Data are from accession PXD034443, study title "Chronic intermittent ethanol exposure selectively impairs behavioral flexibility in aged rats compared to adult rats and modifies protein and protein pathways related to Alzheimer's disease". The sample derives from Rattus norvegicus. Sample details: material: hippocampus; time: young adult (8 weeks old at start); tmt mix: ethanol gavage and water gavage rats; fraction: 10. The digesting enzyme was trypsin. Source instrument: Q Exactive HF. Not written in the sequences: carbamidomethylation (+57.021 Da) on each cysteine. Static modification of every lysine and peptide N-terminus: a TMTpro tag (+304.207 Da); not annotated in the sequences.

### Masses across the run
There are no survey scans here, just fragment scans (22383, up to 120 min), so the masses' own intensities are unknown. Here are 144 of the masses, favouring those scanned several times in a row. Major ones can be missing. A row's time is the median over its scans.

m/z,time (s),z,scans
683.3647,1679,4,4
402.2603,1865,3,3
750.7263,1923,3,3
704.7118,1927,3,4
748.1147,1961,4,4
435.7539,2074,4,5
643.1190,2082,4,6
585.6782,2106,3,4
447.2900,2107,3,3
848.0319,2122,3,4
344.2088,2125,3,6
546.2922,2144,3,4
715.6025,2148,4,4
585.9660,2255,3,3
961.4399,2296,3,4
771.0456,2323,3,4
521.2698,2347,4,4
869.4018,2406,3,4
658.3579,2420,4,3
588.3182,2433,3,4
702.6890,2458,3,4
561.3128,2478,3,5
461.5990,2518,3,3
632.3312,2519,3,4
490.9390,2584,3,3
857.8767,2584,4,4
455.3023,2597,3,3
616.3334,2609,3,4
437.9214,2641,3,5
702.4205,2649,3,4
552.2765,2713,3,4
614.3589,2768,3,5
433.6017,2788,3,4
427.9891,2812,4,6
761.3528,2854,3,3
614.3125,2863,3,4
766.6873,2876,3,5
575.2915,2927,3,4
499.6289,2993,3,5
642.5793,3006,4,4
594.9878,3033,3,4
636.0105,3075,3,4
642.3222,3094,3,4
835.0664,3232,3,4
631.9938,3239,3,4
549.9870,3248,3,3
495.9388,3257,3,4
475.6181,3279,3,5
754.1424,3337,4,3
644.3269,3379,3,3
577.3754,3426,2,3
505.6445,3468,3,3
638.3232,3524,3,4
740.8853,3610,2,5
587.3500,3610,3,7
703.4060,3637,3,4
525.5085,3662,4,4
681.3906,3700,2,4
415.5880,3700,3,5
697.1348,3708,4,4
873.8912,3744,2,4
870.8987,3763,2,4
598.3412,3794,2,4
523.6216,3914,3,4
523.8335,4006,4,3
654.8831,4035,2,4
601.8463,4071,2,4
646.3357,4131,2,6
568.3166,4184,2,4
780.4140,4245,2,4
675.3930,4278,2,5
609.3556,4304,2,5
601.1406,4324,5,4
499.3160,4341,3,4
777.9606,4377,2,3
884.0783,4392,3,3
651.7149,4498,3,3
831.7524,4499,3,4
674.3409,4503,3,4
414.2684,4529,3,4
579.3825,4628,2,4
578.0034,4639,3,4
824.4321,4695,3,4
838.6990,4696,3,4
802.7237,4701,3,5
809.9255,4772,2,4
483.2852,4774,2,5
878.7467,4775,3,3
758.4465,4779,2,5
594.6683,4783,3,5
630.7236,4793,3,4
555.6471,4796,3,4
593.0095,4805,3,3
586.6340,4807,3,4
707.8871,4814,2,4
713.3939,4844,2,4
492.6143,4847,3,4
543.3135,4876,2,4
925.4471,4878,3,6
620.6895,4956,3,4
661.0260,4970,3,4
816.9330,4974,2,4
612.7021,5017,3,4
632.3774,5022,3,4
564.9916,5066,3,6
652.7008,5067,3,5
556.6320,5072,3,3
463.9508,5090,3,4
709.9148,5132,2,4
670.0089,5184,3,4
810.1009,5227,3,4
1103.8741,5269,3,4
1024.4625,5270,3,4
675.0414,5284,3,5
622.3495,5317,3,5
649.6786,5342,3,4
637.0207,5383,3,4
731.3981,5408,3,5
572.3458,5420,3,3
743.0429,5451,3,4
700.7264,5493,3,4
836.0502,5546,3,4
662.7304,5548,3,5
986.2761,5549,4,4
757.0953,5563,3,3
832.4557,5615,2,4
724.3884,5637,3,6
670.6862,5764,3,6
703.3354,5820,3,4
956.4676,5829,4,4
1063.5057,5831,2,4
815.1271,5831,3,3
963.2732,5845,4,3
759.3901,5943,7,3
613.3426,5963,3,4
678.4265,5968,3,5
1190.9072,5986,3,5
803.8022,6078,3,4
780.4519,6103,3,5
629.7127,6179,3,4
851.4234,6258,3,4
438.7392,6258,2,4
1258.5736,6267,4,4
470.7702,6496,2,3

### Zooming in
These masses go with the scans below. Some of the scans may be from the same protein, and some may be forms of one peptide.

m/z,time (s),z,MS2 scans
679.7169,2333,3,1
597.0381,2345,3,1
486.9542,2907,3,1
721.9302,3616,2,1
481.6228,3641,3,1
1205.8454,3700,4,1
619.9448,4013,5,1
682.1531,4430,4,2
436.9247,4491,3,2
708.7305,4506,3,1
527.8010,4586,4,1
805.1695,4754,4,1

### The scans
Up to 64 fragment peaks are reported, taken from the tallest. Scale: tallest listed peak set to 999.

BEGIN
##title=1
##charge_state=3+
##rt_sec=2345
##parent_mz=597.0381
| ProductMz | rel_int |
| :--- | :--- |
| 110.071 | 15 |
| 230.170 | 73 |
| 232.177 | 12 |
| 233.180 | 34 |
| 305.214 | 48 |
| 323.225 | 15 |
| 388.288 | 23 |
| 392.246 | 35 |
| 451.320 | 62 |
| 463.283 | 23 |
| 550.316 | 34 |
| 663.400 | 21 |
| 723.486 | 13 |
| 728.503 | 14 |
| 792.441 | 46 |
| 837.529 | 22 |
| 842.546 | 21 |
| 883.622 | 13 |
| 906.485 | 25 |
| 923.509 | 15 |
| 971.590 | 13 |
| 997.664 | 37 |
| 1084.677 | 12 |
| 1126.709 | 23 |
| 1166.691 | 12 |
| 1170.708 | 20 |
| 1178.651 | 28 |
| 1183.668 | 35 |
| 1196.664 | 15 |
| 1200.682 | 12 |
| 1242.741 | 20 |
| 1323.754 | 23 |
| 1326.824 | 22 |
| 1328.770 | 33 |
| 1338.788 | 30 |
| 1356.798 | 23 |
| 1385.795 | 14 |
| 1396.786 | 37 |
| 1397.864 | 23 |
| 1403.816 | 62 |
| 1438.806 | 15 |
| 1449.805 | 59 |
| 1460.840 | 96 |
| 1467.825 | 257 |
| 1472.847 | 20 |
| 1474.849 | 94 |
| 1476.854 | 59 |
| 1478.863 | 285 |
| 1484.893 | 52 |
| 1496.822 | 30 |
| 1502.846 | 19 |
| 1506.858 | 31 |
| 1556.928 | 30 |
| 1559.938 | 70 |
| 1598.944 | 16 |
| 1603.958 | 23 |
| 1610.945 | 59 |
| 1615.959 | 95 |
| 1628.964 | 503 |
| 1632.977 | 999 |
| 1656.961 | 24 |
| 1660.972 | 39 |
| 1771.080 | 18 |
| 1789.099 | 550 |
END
Fragment annotation: 305.214 (tag ion) | 392.246 (b1) | 451.320 (y1) | 463.283 (b2) | 550.316 (b3) | 663.400 (b4) | 792.441 (b5) | 883.622 (y2) | 906.485 (b6) | 997.664 (y3) | 1126.709 (y4) | 1326.824 (y6) | 1338.788 (b7) | 1397.864 (y7) | 1789.099 (prec)
Plausible peptides:
* SASLENKK - 90%

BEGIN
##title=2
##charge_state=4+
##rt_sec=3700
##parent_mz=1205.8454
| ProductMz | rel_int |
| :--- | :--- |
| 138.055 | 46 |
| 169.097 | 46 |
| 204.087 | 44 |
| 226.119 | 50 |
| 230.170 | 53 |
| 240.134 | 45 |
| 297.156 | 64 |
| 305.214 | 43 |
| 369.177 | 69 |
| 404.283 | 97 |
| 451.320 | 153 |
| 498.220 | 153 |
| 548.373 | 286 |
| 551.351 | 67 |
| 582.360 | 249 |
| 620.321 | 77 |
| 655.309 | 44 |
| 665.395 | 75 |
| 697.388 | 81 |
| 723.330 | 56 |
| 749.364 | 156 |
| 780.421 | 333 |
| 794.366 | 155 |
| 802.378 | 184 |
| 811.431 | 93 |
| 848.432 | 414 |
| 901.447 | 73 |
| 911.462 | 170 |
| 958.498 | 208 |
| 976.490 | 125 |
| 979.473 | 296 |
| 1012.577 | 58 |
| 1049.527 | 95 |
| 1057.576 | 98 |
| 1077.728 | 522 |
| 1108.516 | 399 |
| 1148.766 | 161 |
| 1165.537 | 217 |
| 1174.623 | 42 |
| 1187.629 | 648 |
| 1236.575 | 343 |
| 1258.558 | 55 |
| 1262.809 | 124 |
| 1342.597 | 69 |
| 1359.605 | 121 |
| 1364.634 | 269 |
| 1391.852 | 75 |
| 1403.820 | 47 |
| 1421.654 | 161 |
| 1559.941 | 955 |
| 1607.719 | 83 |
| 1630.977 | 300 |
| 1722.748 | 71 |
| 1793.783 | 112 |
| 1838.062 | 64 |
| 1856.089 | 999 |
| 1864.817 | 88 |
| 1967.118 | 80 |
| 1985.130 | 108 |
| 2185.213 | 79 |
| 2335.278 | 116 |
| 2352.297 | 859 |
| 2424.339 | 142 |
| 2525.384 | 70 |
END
Fragment annotation: 169.097 (AP internal) | 226.119 (PQ internal) | 240.134 (APA internal) | 297.156 (PQA internal) | 305.214 (tag ion) | 369.177 (PAAE internal) | 451.320 (y1) | 498.220 (PAAEE internal) | 548.373 (y2) | 620.321 (b3) | 749.364 (b4) | 848.432 (b5) | 979.473 (b6) | 1077.728 (y4) | 1108.516 (b7) | 1148.766 (y5) | 1165.537 (b8) | 1236.575 (b9) | 1262.809 (y6) | 1364.634 (b10) | 1391.852 (y7) | 1421.654 (b11) | 1559.941 (y9) | 1607.719 (b13) | 1630.977 (y10) | 1722.748 (b14) | 1793.783 (b15) | 1856.089 (y12) | 1864.817 (b16) | 1967.118 (y13-H2O) | 1985.130 (y13) | 2185.213 (y15) | 2335.278 (y17-H2O) | 2424.339 (y18) | 2525.384 (y19)
Plausible peptides:
* AEDEVMEGAQGGEDAATGDSATAPAAEEPQAPAENAPKPK - 99%

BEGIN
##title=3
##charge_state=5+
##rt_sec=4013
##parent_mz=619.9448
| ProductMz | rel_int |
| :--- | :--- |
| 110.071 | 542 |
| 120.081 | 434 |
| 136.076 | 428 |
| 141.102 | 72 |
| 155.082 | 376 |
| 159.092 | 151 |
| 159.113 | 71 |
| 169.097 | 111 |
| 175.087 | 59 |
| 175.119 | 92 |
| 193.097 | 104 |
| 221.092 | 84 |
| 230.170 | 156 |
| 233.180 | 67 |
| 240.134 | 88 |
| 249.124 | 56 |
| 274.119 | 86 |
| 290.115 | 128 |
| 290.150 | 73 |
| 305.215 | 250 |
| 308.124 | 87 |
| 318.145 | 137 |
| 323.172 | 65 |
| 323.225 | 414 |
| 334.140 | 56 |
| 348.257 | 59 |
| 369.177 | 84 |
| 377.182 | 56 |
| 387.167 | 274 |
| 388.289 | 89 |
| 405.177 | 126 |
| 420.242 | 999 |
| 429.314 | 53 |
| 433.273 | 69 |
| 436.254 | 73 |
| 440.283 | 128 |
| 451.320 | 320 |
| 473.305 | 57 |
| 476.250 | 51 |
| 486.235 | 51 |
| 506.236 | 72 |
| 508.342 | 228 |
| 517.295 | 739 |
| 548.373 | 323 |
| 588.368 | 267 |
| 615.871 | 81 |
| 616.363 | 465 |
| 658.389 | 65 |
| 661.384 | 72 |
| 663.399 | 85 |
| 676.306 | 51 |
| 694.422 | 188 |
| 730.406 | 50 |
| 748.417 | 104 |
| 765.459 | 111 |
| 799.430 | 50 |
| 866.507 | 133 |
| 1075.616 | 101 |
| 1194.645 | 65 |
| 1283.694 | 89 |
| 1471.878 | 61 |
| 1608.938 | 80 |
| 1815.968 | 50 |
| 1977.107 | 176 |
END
Fragment annotation: -
Plausible peptides: not identified

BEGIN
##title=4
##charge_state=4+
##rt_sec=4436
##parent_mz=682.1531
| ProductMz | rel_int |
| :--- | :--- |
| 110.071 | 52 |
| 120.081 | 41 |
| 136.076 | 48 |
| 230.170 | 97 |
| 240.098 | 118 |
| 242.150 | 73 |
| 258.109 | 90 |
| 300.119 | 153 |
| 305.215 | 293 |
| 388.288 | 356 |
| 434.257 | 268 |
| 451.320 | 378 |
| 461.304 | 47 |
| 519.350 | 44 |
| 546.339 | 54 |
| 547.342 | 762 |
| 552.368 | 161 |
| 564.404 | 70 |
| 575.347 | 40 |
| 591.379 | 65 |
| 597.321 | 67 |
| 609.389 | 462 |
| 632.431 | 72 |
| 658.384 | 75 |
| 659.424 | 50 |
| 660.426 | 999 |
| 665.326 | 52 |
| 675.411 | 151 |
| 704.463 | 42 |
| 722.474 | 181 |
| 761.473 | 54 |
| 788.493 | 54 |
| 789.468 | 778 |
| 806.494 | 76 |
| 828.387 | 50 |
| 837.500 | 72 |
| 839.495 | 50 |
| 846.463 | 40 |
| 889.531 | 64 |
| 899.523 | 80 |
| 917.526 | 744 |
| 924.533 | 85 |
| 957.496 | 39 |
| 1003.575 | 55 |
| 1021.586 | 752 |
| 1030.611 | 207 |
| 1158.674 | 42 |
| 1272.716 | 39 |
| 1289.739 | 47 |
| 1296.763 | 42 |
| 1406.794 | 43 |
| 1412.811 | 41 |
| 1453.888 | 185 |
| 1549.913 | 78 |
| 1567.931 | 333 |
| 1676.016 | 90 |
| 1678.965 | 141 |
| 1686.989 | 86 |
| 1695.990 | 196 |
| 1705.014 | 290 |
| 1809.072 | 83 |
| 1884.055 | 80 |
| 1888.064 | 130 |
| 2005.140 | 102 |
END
Fragment annotation: 240.098 (EQ-H2O internal) | 242.150 (QL internal) | 258.109 (EQ internal) | 300.119 (PSD internal) | 305.215 (tag ion) | 434.257 (b1) | 451.320 (y1) | 519.350 (a2) | 547.342 (b2) | 552.368 (y2) | 591.379 (y3-H2O) | 609.389 (y3) | 632.431 (a3) | 660.426 (b3) | 675.411 (QNK internal) | 704.463 (y4-H2O) | 722.474 (y4) | 761.473 (a4) | 788.493 (LQNK internal) | 789.468 (b4) | 837.500 (y5) | 839.495 (y10-H2O^2+) | 889.531 (a5) | 899.523 (b5-H2O) | 917.526 (b5) | 924.533 (y6) | 1003.575 (y7-H2O) | 1021.586 (y7) | 1030.611 (b6) | 1158.674 (b7) | 1272.716 (b8) | 1453.888 (y8) | 1549.913 (y9-H2O) | 1567.931 (y9) | 1678.965 (y10-NH3) | 1695.990 (y10) | 1705.014 (b9) | 1809.072 (y11)
Plausible peptides:
* ELIEQLQNKPSDLGTK - 99%

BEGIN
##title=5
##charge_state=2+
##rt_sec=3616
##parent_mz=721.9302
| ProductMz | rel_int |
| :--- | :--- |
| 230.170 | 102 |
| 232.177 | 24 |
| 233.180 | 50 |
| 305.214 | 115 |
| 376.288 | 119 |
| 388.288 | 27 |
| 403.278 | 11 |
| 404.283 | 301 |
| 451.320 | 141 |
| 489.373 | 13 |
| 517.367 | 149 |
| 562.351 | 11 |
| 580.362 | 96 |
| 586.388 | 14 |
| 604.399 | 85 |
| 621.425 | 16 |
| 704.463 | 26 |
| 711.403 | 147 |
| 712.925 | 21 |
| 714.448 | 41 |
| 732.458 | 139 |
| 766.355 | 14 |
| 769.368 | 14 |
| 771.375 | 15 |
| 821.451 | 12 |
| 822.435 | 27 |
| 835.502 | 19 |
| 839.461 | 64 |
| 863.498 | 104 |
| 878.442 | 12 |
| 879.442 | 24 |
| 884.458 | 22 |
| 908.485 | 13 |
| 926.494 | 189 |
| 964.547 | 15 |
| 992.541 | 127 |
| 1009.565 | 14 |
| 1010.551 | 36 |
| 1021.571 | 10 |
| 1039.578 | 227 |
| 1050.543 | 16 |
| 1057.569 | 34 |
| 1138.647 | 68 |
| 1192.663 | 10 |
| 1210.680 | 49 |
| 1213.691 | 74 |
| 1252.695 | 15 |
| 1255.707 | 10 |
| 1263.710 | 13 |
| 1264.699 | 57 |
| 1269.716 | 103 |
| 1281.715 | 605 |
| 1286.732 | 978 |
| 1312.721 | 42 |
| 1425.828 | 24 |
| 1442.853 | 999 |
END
Fragment annotation: 305.214 (tag ion) | 376.288 (a1) | 404.283 (b1) | 451.320 (y1) | 489.373 (a2) | 517.367 (b2) | 562.351 (y2-H2O) | 580.362 (y2) | 586.388 (b3-H2O) | 604.399 (b3) | 704.463 (a4) | 711.403 (y3) | 712.925 (prec-H2O^2+) | 714.448 (b4-H2O) | 732.458 (b4) | 821.451 (y4-H2O) | 822.435 (y4-NH3) | 835.502 (a5) | 839.461 (y4) | 863.498 (b5) | 908.485 (y5-H2O) | 926.494 (y5) | 964.547 (a6) | 992.541 (b6) | 1021.571 (y6-H2O) | 1039.578 (y6) | 1442.853 (prec)
Plausible peptides:
* VLSQMEK - 99%

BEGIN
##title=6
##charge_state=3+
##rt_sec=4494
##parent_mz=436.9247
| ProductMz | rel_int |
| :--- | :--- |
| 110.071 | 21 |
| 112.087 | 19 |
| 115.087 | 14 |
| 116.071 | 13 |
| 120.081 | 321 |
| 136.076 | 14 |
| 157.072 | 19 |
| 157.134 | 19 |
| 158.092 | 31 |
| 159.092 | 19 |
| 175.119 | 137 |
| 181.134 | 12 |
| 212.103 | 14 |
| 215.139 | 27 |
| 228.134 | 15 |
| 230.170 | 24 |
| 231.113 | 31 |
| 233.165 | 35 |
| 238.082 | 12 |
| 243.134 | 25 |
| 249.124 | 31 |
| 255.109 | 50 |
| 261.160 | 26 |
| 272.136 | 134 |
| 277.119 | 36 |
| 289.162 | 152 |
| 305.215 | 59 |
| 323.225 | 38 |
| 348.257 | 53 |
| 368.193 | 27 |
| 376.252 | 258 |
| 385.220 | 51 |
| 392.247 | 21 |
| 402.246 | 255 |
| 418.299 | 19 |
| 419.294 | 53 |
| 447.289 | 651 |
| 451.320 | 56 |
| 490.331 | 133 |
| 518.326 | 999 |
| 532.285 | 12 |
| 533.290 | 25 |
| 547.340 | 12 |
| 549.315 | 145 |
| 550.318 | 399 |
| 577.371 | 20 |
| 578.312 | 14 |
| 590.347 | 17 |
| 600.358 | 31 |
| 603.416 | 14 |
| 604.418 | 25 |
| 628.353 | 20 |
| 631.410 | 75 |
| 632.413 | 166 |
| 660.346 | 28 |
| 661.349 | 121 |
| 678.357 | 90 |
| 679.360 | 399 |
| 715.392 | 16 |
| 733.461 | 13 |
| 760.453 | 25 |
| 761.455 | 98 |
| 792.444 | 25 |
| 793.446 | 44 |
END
Fragment annotation: 112.087 (Imm-R-NH3) | 120.081 (Imm-F) | 158.092 (y1-NH3) | 175.119 (y1) | 215.139 (LE-CO internal) | 228.134 (LN internal) | 233.165 (FL-CO internal) | 243.134 (LE internal) | 249.124 (EF-CO internal) | 261.160 (FL internal) | 272.136 (y2-NH3) | 277.119 (EF internal) | 289.162 (y2) | 305.215 (tag ion) | 348.257 (a1) | 376.252 (b1) | 385.220 (y3-NH3) | 402.246 (y3) | 419.294 (a2) | 447.289 (b2) | 490.331 (a3) | 518.326 (b3) | 532.285 (y4-NH3) | 549.315 (y4) | 603.416 (a4) | 631.410 (b4) | 660.346 (y5-H2O) | 678.357 (y5) | 760.453 (b5)
Plausible peptides:
* AAALEFLNR - 99%

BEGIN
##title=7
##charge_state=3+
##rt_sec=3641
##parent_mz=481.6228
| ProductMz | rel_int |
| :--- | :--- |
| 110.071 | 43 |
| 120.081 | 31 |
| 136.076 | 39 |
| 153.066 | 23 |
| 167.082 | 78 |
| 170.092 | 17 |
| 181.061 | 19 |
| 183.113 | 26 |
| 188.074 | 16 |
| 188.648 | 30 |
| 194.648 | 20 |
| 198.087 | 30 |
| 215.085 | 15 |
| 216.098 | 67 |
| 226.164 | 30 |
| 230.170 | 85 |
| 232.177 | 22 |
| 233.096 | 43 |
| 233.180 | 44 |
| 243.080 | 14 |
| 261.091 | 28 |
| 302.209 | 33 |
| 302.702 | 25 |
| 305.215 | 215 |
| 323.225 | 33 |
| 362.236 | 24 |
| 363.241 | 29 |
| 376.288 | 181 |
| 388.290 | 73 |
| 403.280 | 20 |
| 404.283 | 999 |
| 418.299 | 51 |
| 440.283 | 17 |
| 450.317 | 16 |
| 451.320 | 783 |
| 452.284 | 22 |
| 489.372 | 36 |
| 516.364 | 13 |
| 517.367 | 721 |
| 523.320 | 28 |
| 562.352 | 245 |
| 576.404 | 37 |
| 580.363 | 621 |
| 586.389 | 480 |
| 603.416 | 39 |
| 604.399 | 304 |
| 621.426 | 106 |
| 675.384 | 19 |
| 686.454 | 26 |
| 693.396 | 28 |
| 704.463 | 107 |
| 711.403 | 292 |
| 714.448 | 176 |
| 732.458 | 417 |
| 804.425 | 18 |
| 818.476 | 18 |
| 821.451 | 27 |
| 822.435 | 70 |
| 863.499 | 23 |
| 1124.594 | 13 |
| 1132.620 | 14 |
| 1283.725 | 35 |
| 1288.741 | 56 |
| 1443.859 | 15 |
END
The same neutral mass as scan 5, in a different charge state and at about the same time. Shared peaks include that scan's b1, b2, b3, b4, b5, y1, y2 and y3.
Fragment annotation: 198.087 (SQ-H2O internal) | 216.098 (SQ internal) | 226.164 (y1^2+) | 233.096 (ME-CO internal) | 243.080 (ME-H2O internal) | 261.091 (ME internal) | 305.215 (tag ion) | 376.288 (a1) | 404.283 (b1) | 451.320 (y1) | 489.372 (a2) | 517.367 (b2) | 562.352 (y2-H2O) | 576.404 (a3) | 580.363 (y2) | 586.389 (b3-H2O) | 604.399 (b3) | 693.396 (y3-H2O) | 704.463 (a4) | 711.403 (y3) | 714.448 (b4-H2O) | 732.458 (b4) | 821.451 (y4-H2O) | 822.435 (y4-NH3) | 863.499 (b5)
Plausible peptides:
* VLSQMEK - 99%

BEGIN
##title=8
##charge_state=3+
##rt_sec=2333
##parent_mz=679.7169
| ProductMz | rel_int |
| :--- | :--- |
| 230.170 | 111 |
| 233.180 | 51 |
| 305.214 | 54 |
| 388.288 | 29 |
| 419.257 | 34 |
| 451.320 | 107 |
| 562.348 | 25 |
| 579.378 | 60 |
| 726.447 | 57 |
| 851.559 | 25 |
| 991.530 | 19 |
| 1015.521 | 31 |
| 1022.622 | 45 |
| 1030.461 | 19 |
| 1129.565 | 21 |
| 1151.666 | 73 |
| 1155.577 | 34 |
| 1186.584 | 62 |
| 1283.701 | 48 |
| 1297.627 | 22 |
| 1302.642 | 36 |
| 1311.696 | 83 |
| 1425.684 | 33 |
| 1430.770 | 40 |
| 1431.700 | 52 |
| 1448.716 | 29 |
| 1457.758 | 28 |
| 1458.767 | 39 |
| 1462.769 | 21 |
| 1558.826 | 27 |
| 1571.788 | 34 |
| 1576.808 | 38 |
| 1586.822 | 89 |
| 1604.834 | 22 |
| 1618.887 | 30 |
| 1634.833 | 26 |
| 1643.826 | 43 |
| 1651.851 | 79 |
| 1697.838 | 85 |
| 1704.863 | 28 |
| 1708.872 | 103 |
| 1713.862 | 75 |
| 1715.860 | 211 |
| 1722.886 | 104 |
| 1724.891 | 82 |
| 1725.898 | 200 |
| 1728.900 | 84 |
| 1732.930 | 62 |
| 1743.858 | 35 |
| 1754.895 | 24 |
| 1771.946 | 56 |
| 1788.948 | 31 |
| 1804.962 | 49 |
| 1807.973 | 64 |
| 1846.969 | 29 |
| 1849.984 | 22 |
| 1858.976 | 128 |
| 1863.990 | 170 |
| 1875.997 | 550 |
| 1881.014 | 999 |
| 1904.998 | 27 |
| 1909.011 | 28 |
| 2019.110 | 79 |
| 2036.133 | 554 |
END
Fragment annotation: 305.214 (tag ion) | 419.257 (b1) | 451.320 (y1) | 562.348 (y2-NH3) | 579.378 (y2) | 726.447 (y3) | 851.559 (b2) | 1015.521 (y5) | 1022.622 (b4) | 1129.565 (y6) | 1151.666 (b5) | 1186.584 (y7) | 1283.701 (a6) | 1311.696 (b6) | 1430.770 (a7) | 1458.767 (b7) | 1558.826 (a8) | 1586.822 (b8) | 1618.887 (y8)
Plausible peptides:
* NKGNECFQK - 90%

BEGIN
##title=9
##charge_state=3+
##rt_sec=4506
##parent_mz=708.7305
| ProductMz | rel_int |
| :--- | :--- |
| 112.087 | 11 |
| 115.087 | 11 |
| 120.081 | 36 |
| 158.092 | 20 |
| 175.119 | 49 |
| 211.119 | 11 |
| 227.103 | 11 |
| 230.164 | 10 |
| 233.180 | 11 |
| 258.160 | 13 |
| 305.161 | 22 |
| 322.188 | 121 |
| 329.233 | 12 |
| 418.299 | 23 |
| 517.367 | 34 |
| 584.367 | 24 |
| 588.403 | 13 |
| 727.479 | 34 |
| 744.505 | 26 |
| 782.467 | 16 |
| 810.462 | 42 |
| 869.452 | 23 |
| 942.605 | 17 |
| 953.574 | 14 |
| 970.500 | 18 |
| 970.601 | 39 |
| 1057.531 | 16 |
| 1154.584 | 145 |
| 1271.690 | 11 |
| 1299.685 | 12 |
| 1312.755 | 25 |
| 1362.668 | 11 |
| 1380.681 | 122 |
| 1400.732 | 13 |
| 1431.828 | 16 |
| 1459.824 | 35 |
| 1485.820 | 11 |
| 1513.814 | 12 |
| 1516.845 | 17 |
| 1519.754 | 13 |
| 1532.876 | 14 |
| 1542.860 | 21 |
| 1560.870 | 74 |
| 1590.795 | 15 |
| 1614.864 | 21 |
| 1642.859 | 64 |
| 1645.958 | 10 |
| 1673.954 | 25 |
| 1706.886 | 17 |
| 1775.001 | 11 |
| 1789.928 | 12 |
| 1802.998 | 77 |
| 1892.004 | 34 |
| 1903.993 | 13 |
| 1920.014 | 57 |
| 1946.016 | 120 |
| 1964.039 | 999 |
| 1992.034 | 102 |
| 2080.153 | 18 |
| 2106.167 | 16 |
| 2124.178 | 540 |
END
Fragment annotation: 112.087 (Imm-R-NH3) | 120.081 (Imm-F) | 158.092 (y1-NH3) | 175.119 (y1) | 305.161 (y2-NH3) | 322.188 (y2) | 418.299 (b1) | 517.367 (b2) | 588.403 (b3) | 727.479 (b4-NH3) | 744.505 (b4) | 869.452 (y7) | 942.605 (a6) | 953.574 (b6-NH3) | 970.500 (y8) | 970.601 (b6) | 1154.584 (y10) | 1312.755 (b10) | 1362.668 (y12-H2O) | 1380.681 (y12) | 1431.828 (a11) | 1459.824 (b11) | 1519.754 (y13-NH3) | 1532.876 (a12) | 1542.860 (b12-H2O) | 1560.870 (b12) | 1590.795 (y14-NH3) | 1645.958 (a13) | 1673.954 (b13) | 1706.886 (y15) | 1775.001 (a14) | 1802.998 (b14) | 2124.178 (prec)
Plausible peptides:
* LVARPEP(ox)ATGFTLEFR - 50%

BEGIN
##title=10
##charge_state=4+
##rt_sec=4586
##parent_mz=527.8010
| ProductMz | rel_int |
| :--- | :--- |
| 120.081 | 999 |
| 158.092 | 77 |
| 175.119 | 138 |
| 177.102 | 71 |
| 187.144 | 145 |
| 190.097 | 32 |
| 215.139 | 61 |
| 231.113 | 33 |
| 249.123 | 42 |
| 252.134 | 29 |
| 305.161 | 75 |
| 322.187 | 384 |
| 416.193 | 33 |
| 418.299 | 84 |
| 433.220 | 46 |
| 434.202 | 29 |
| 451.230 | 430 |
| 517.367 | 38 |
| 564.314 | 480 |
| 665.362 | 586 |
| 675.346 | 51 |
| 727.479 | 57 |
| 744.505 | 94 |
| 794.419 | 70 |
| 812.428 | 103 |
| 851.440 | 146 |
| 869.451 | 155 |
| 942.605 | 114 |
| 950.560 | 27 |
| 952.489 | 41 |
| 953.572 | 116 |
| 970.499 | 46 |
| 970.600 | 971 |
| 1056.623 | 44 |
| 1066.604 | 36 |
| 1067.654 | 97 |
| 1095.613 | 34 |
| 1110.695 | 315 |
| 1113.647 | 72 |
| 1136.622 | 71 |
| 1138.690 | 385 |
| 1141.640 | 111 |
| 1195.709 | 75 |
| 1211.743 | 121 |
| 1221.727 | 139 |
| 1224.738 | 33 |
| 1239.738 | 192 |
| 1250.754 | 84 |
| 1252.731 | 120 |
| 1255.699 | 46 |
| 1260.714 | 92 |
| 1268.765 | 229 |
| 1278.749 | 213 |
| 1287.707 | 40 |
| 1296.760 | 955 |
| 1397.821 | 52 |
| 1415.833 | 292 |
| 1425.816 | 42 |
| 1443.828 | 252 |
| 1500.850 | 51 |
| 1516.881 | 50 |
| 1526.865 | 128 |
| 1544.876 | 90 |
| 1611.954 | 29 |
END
Fragment annotation: 120.081 (Imm-F) | 158.092 (y1-NH3) | 175.119 (y1) | 187.144 (TL-CO internal) | 215.139 (TL internal) | 231.113 (FT-H2O internal) | 249.123 (FT internal) | 305.161 (y2-NH3) | 322.187 (y2) | 418.299 (b1) | 433.220 (y3-H2O) | 434.202 (y3-NH3) | 451.230 (y3) | 517.367 (b2) | 564.314 (y4) | 665.362 (y5) | 727.479 (b4-NH3) | 744.505 (b4) | 794.419 (y6-H2O) | 812.428 (y6) | 851.440 (y7-H2O) | 869.451 (y7) | 942.605 (a6) | 952.489 (y8-H2O) | 953.572 (b6-NH3) | 970.499 (y8) | 970.600 (b6) | 1067.654 (b7) | 1110.695 (a8) | 1138.690 (b8) | 1211.743 (a9) | 1221.727 (b9-H2O) | 1239.738 (b9) | 1268.765 (a10) | 1278.749 (b10-H2O) | 1296.760 (b10) | 1415.833 (a11) | 1425.816 (b11-H2O) | 1443.828 (b11) | 1516.881 (a12) | 1526.865 (b12-H2O) | 1544.876 (b12)
Plausible peptides:
* LVARPEPATGFTLEFR - 99%

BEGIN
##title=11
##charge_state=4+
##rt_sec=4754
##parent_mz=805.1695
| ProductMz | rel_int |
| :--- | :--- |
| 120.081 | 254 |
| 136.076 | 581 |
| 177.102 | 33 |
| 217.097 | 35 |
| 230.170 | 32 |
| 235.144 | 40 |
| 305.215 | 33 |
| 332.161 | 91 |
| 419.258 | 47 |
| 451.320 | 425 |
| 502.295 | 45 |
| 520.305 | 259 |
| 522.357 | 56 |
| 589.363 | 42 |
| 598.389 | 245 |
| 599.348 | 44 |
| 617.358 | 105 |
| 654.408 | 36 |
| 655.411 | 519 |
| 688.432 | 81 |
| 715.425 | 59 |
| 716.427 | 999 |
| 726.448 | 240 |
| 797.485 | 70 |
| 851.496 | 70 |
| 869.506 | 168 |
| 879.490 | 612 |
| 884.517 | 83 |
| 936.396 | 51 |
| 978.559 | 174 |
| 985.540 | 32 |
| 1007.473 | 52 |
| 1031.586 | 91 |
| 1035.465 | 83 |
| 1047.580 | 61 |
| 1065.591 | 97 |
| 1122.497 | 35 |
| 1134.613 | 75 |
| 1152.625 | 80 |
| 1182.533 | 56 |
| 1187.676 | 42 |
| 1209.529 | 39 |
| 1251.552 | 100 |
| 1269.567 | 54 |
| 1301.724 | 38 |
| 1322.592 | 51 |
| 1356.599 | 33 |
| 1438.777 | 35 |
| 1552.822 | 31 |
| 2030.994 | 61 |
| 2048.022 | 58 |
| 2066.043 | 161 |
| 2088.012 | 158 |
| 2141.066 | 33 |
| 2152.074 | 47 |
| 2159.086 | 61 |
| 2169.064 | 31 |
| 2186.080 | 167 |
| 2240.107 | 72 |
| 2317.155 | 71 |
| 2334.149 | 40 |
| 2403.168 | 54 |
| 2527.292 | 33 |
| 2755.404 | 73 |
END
Fragment annotation: 120.081 (Imm-F) | 136.076 (Imm-Y) | 305.215 (tag ion) | 419.258 (b1) | 451.320 (y1) | 502.295 (b2-H2O) | 520.305 (b2) | 589.363 (a3) | 598.389 (y2) | 599.348 (b3-H2O) | 617.358 (b3) | 655.411 (y3) | 688.432 (a4) | 716.427 (b4) | 726.448 (y4) | 797.485 (y5) | 851.496 (a5) | 879.490 (b5) | 884.517 (y6) | 978.559 (b6) | 1031.586 (y7) | 1047.580 (b7-H2O) | 1065.591 (b7) | 1134.613 (b8-H2O) | 1152.625 (b8) | 1187.676 (y9) | 1301.724 (y10) | 1438.777 (y11) | 1552.822 (y12) | 2030.994 (b15) | 2048.022 (y16-H2O) | 2066.043 (y16) | 2088.012 (b16) | 2169.064 (b17-H2O) | 2240.107 (y18) | 2334.149 (b18) | 2403.168 (b19-H2O)
Plausible peptides:
* NTPVYVSSPTWENHNGVFSAAGFK - 99%

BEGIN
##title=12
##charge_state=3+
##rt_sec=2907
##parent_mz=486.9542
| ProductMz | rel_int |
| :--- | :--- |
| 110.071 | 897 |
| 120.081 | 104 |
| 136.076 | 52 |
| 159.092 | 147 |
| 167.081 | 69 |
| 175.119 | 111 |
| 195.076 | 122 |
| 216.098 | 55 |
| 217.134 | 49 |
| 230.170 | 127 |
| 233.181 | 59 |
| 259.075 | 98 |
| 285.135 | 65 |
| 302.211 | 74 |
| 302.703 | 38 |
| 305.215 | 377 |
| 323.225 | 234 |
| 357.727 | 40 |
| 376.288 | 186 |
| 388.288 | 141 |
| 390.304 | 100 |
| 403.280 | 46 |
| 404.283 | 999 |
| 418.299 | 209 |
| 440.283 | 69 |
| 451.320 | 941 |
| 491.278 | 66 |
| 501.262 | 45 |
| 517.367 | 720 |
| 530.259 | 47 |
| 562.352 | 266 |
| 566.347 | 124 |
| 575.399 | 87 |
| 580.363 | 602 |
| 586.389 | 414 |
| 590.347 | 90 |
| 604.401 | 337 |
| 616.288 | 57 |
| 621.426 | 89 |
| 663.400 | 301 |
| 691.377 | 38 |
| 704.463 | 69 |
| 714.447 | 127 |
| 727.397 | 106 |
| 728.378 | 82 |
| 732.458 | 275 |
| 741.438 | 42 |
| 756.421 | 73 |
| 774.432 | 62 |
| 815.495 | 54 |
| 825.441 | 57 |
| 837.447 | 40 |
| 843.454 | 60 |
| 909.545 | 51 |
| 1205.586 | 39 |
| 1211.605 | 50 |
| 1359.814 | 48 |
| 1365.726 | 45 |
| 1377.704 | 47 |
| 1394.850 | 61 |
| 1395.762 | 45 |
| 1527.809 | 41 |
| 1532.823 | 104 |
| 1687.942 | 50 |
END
Against scan 7, the neutral mass is about 15.99 Da heavier. Recurring here: scan 7's b1, b2, b3, b4, y1 and y2. Moved by the same mass: that scan's y3 to 727.397.
Fragment annotation: 216.098 (SQ internal) | 305.215 (tag ion) | 376.288 (a1) | 404.283 (b1) | 451.320 (y1) | 517.367 (b2) | 562.352 (y2-H2O) | 580.363 (y2) | 586.389 (b3-H2O) | 604.401 (b3) | 663.400 (y3-CH4SO) | 704.463 (a4) | 714.447 (b4-H2O) | 727.397 (y3) | 732.458 (b4) | 815.495 (b5-CH4SO) | 837.447 (y4-H2O)
Plausible peptides:
* VLSQM(ox)EK - 99%

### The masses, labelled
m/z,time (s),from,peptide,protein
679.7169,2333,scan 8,NKGNECFQK,Stip1
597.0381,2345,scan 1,SASLENKK,Tjp1
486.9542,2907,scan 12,VLSQM(ox)EK,Got1
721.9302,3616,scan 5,VLSQMEK,Got1
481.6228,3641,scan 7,VLSQMEK,Got1
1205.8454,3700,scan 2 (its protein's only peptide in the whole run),AEDEVMEGAQGGEDAATGDSATAPAAEEPQAPAENAPKPK,Nap1l5 (rests on one peptide)
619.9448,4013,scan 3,unlabelled,-
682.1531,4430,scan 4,ELIEQLQNKPSDLGTK,Stip1
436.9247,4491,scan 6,AAALEFLNR,Stip1
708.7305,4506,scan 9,LVARPEP(ox)ATGFTLEFR (only a guess),"Fscn1, if the peptide is right"
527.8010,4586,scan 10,LVARPEPATGFTLEFR,Fscn1
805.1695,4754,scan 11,NTPVYVSSPTWENHNGVFSAAGFK,Got1

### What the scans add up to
- Scans 4, 6 and 8: 3 peptides of Stress-induced-phosphoprotein 1 (Stip1, O35814). These scans cover residues 79-87, 154-169 and 365-373 of its 543 residues.
- Scans 5, 7, 11 and 12: 2 peptides of Aspartate aminotransferase, cytoplasmic (Got1, P13221). These scans cover residues 131-154 and 284-290 of its 413 residues.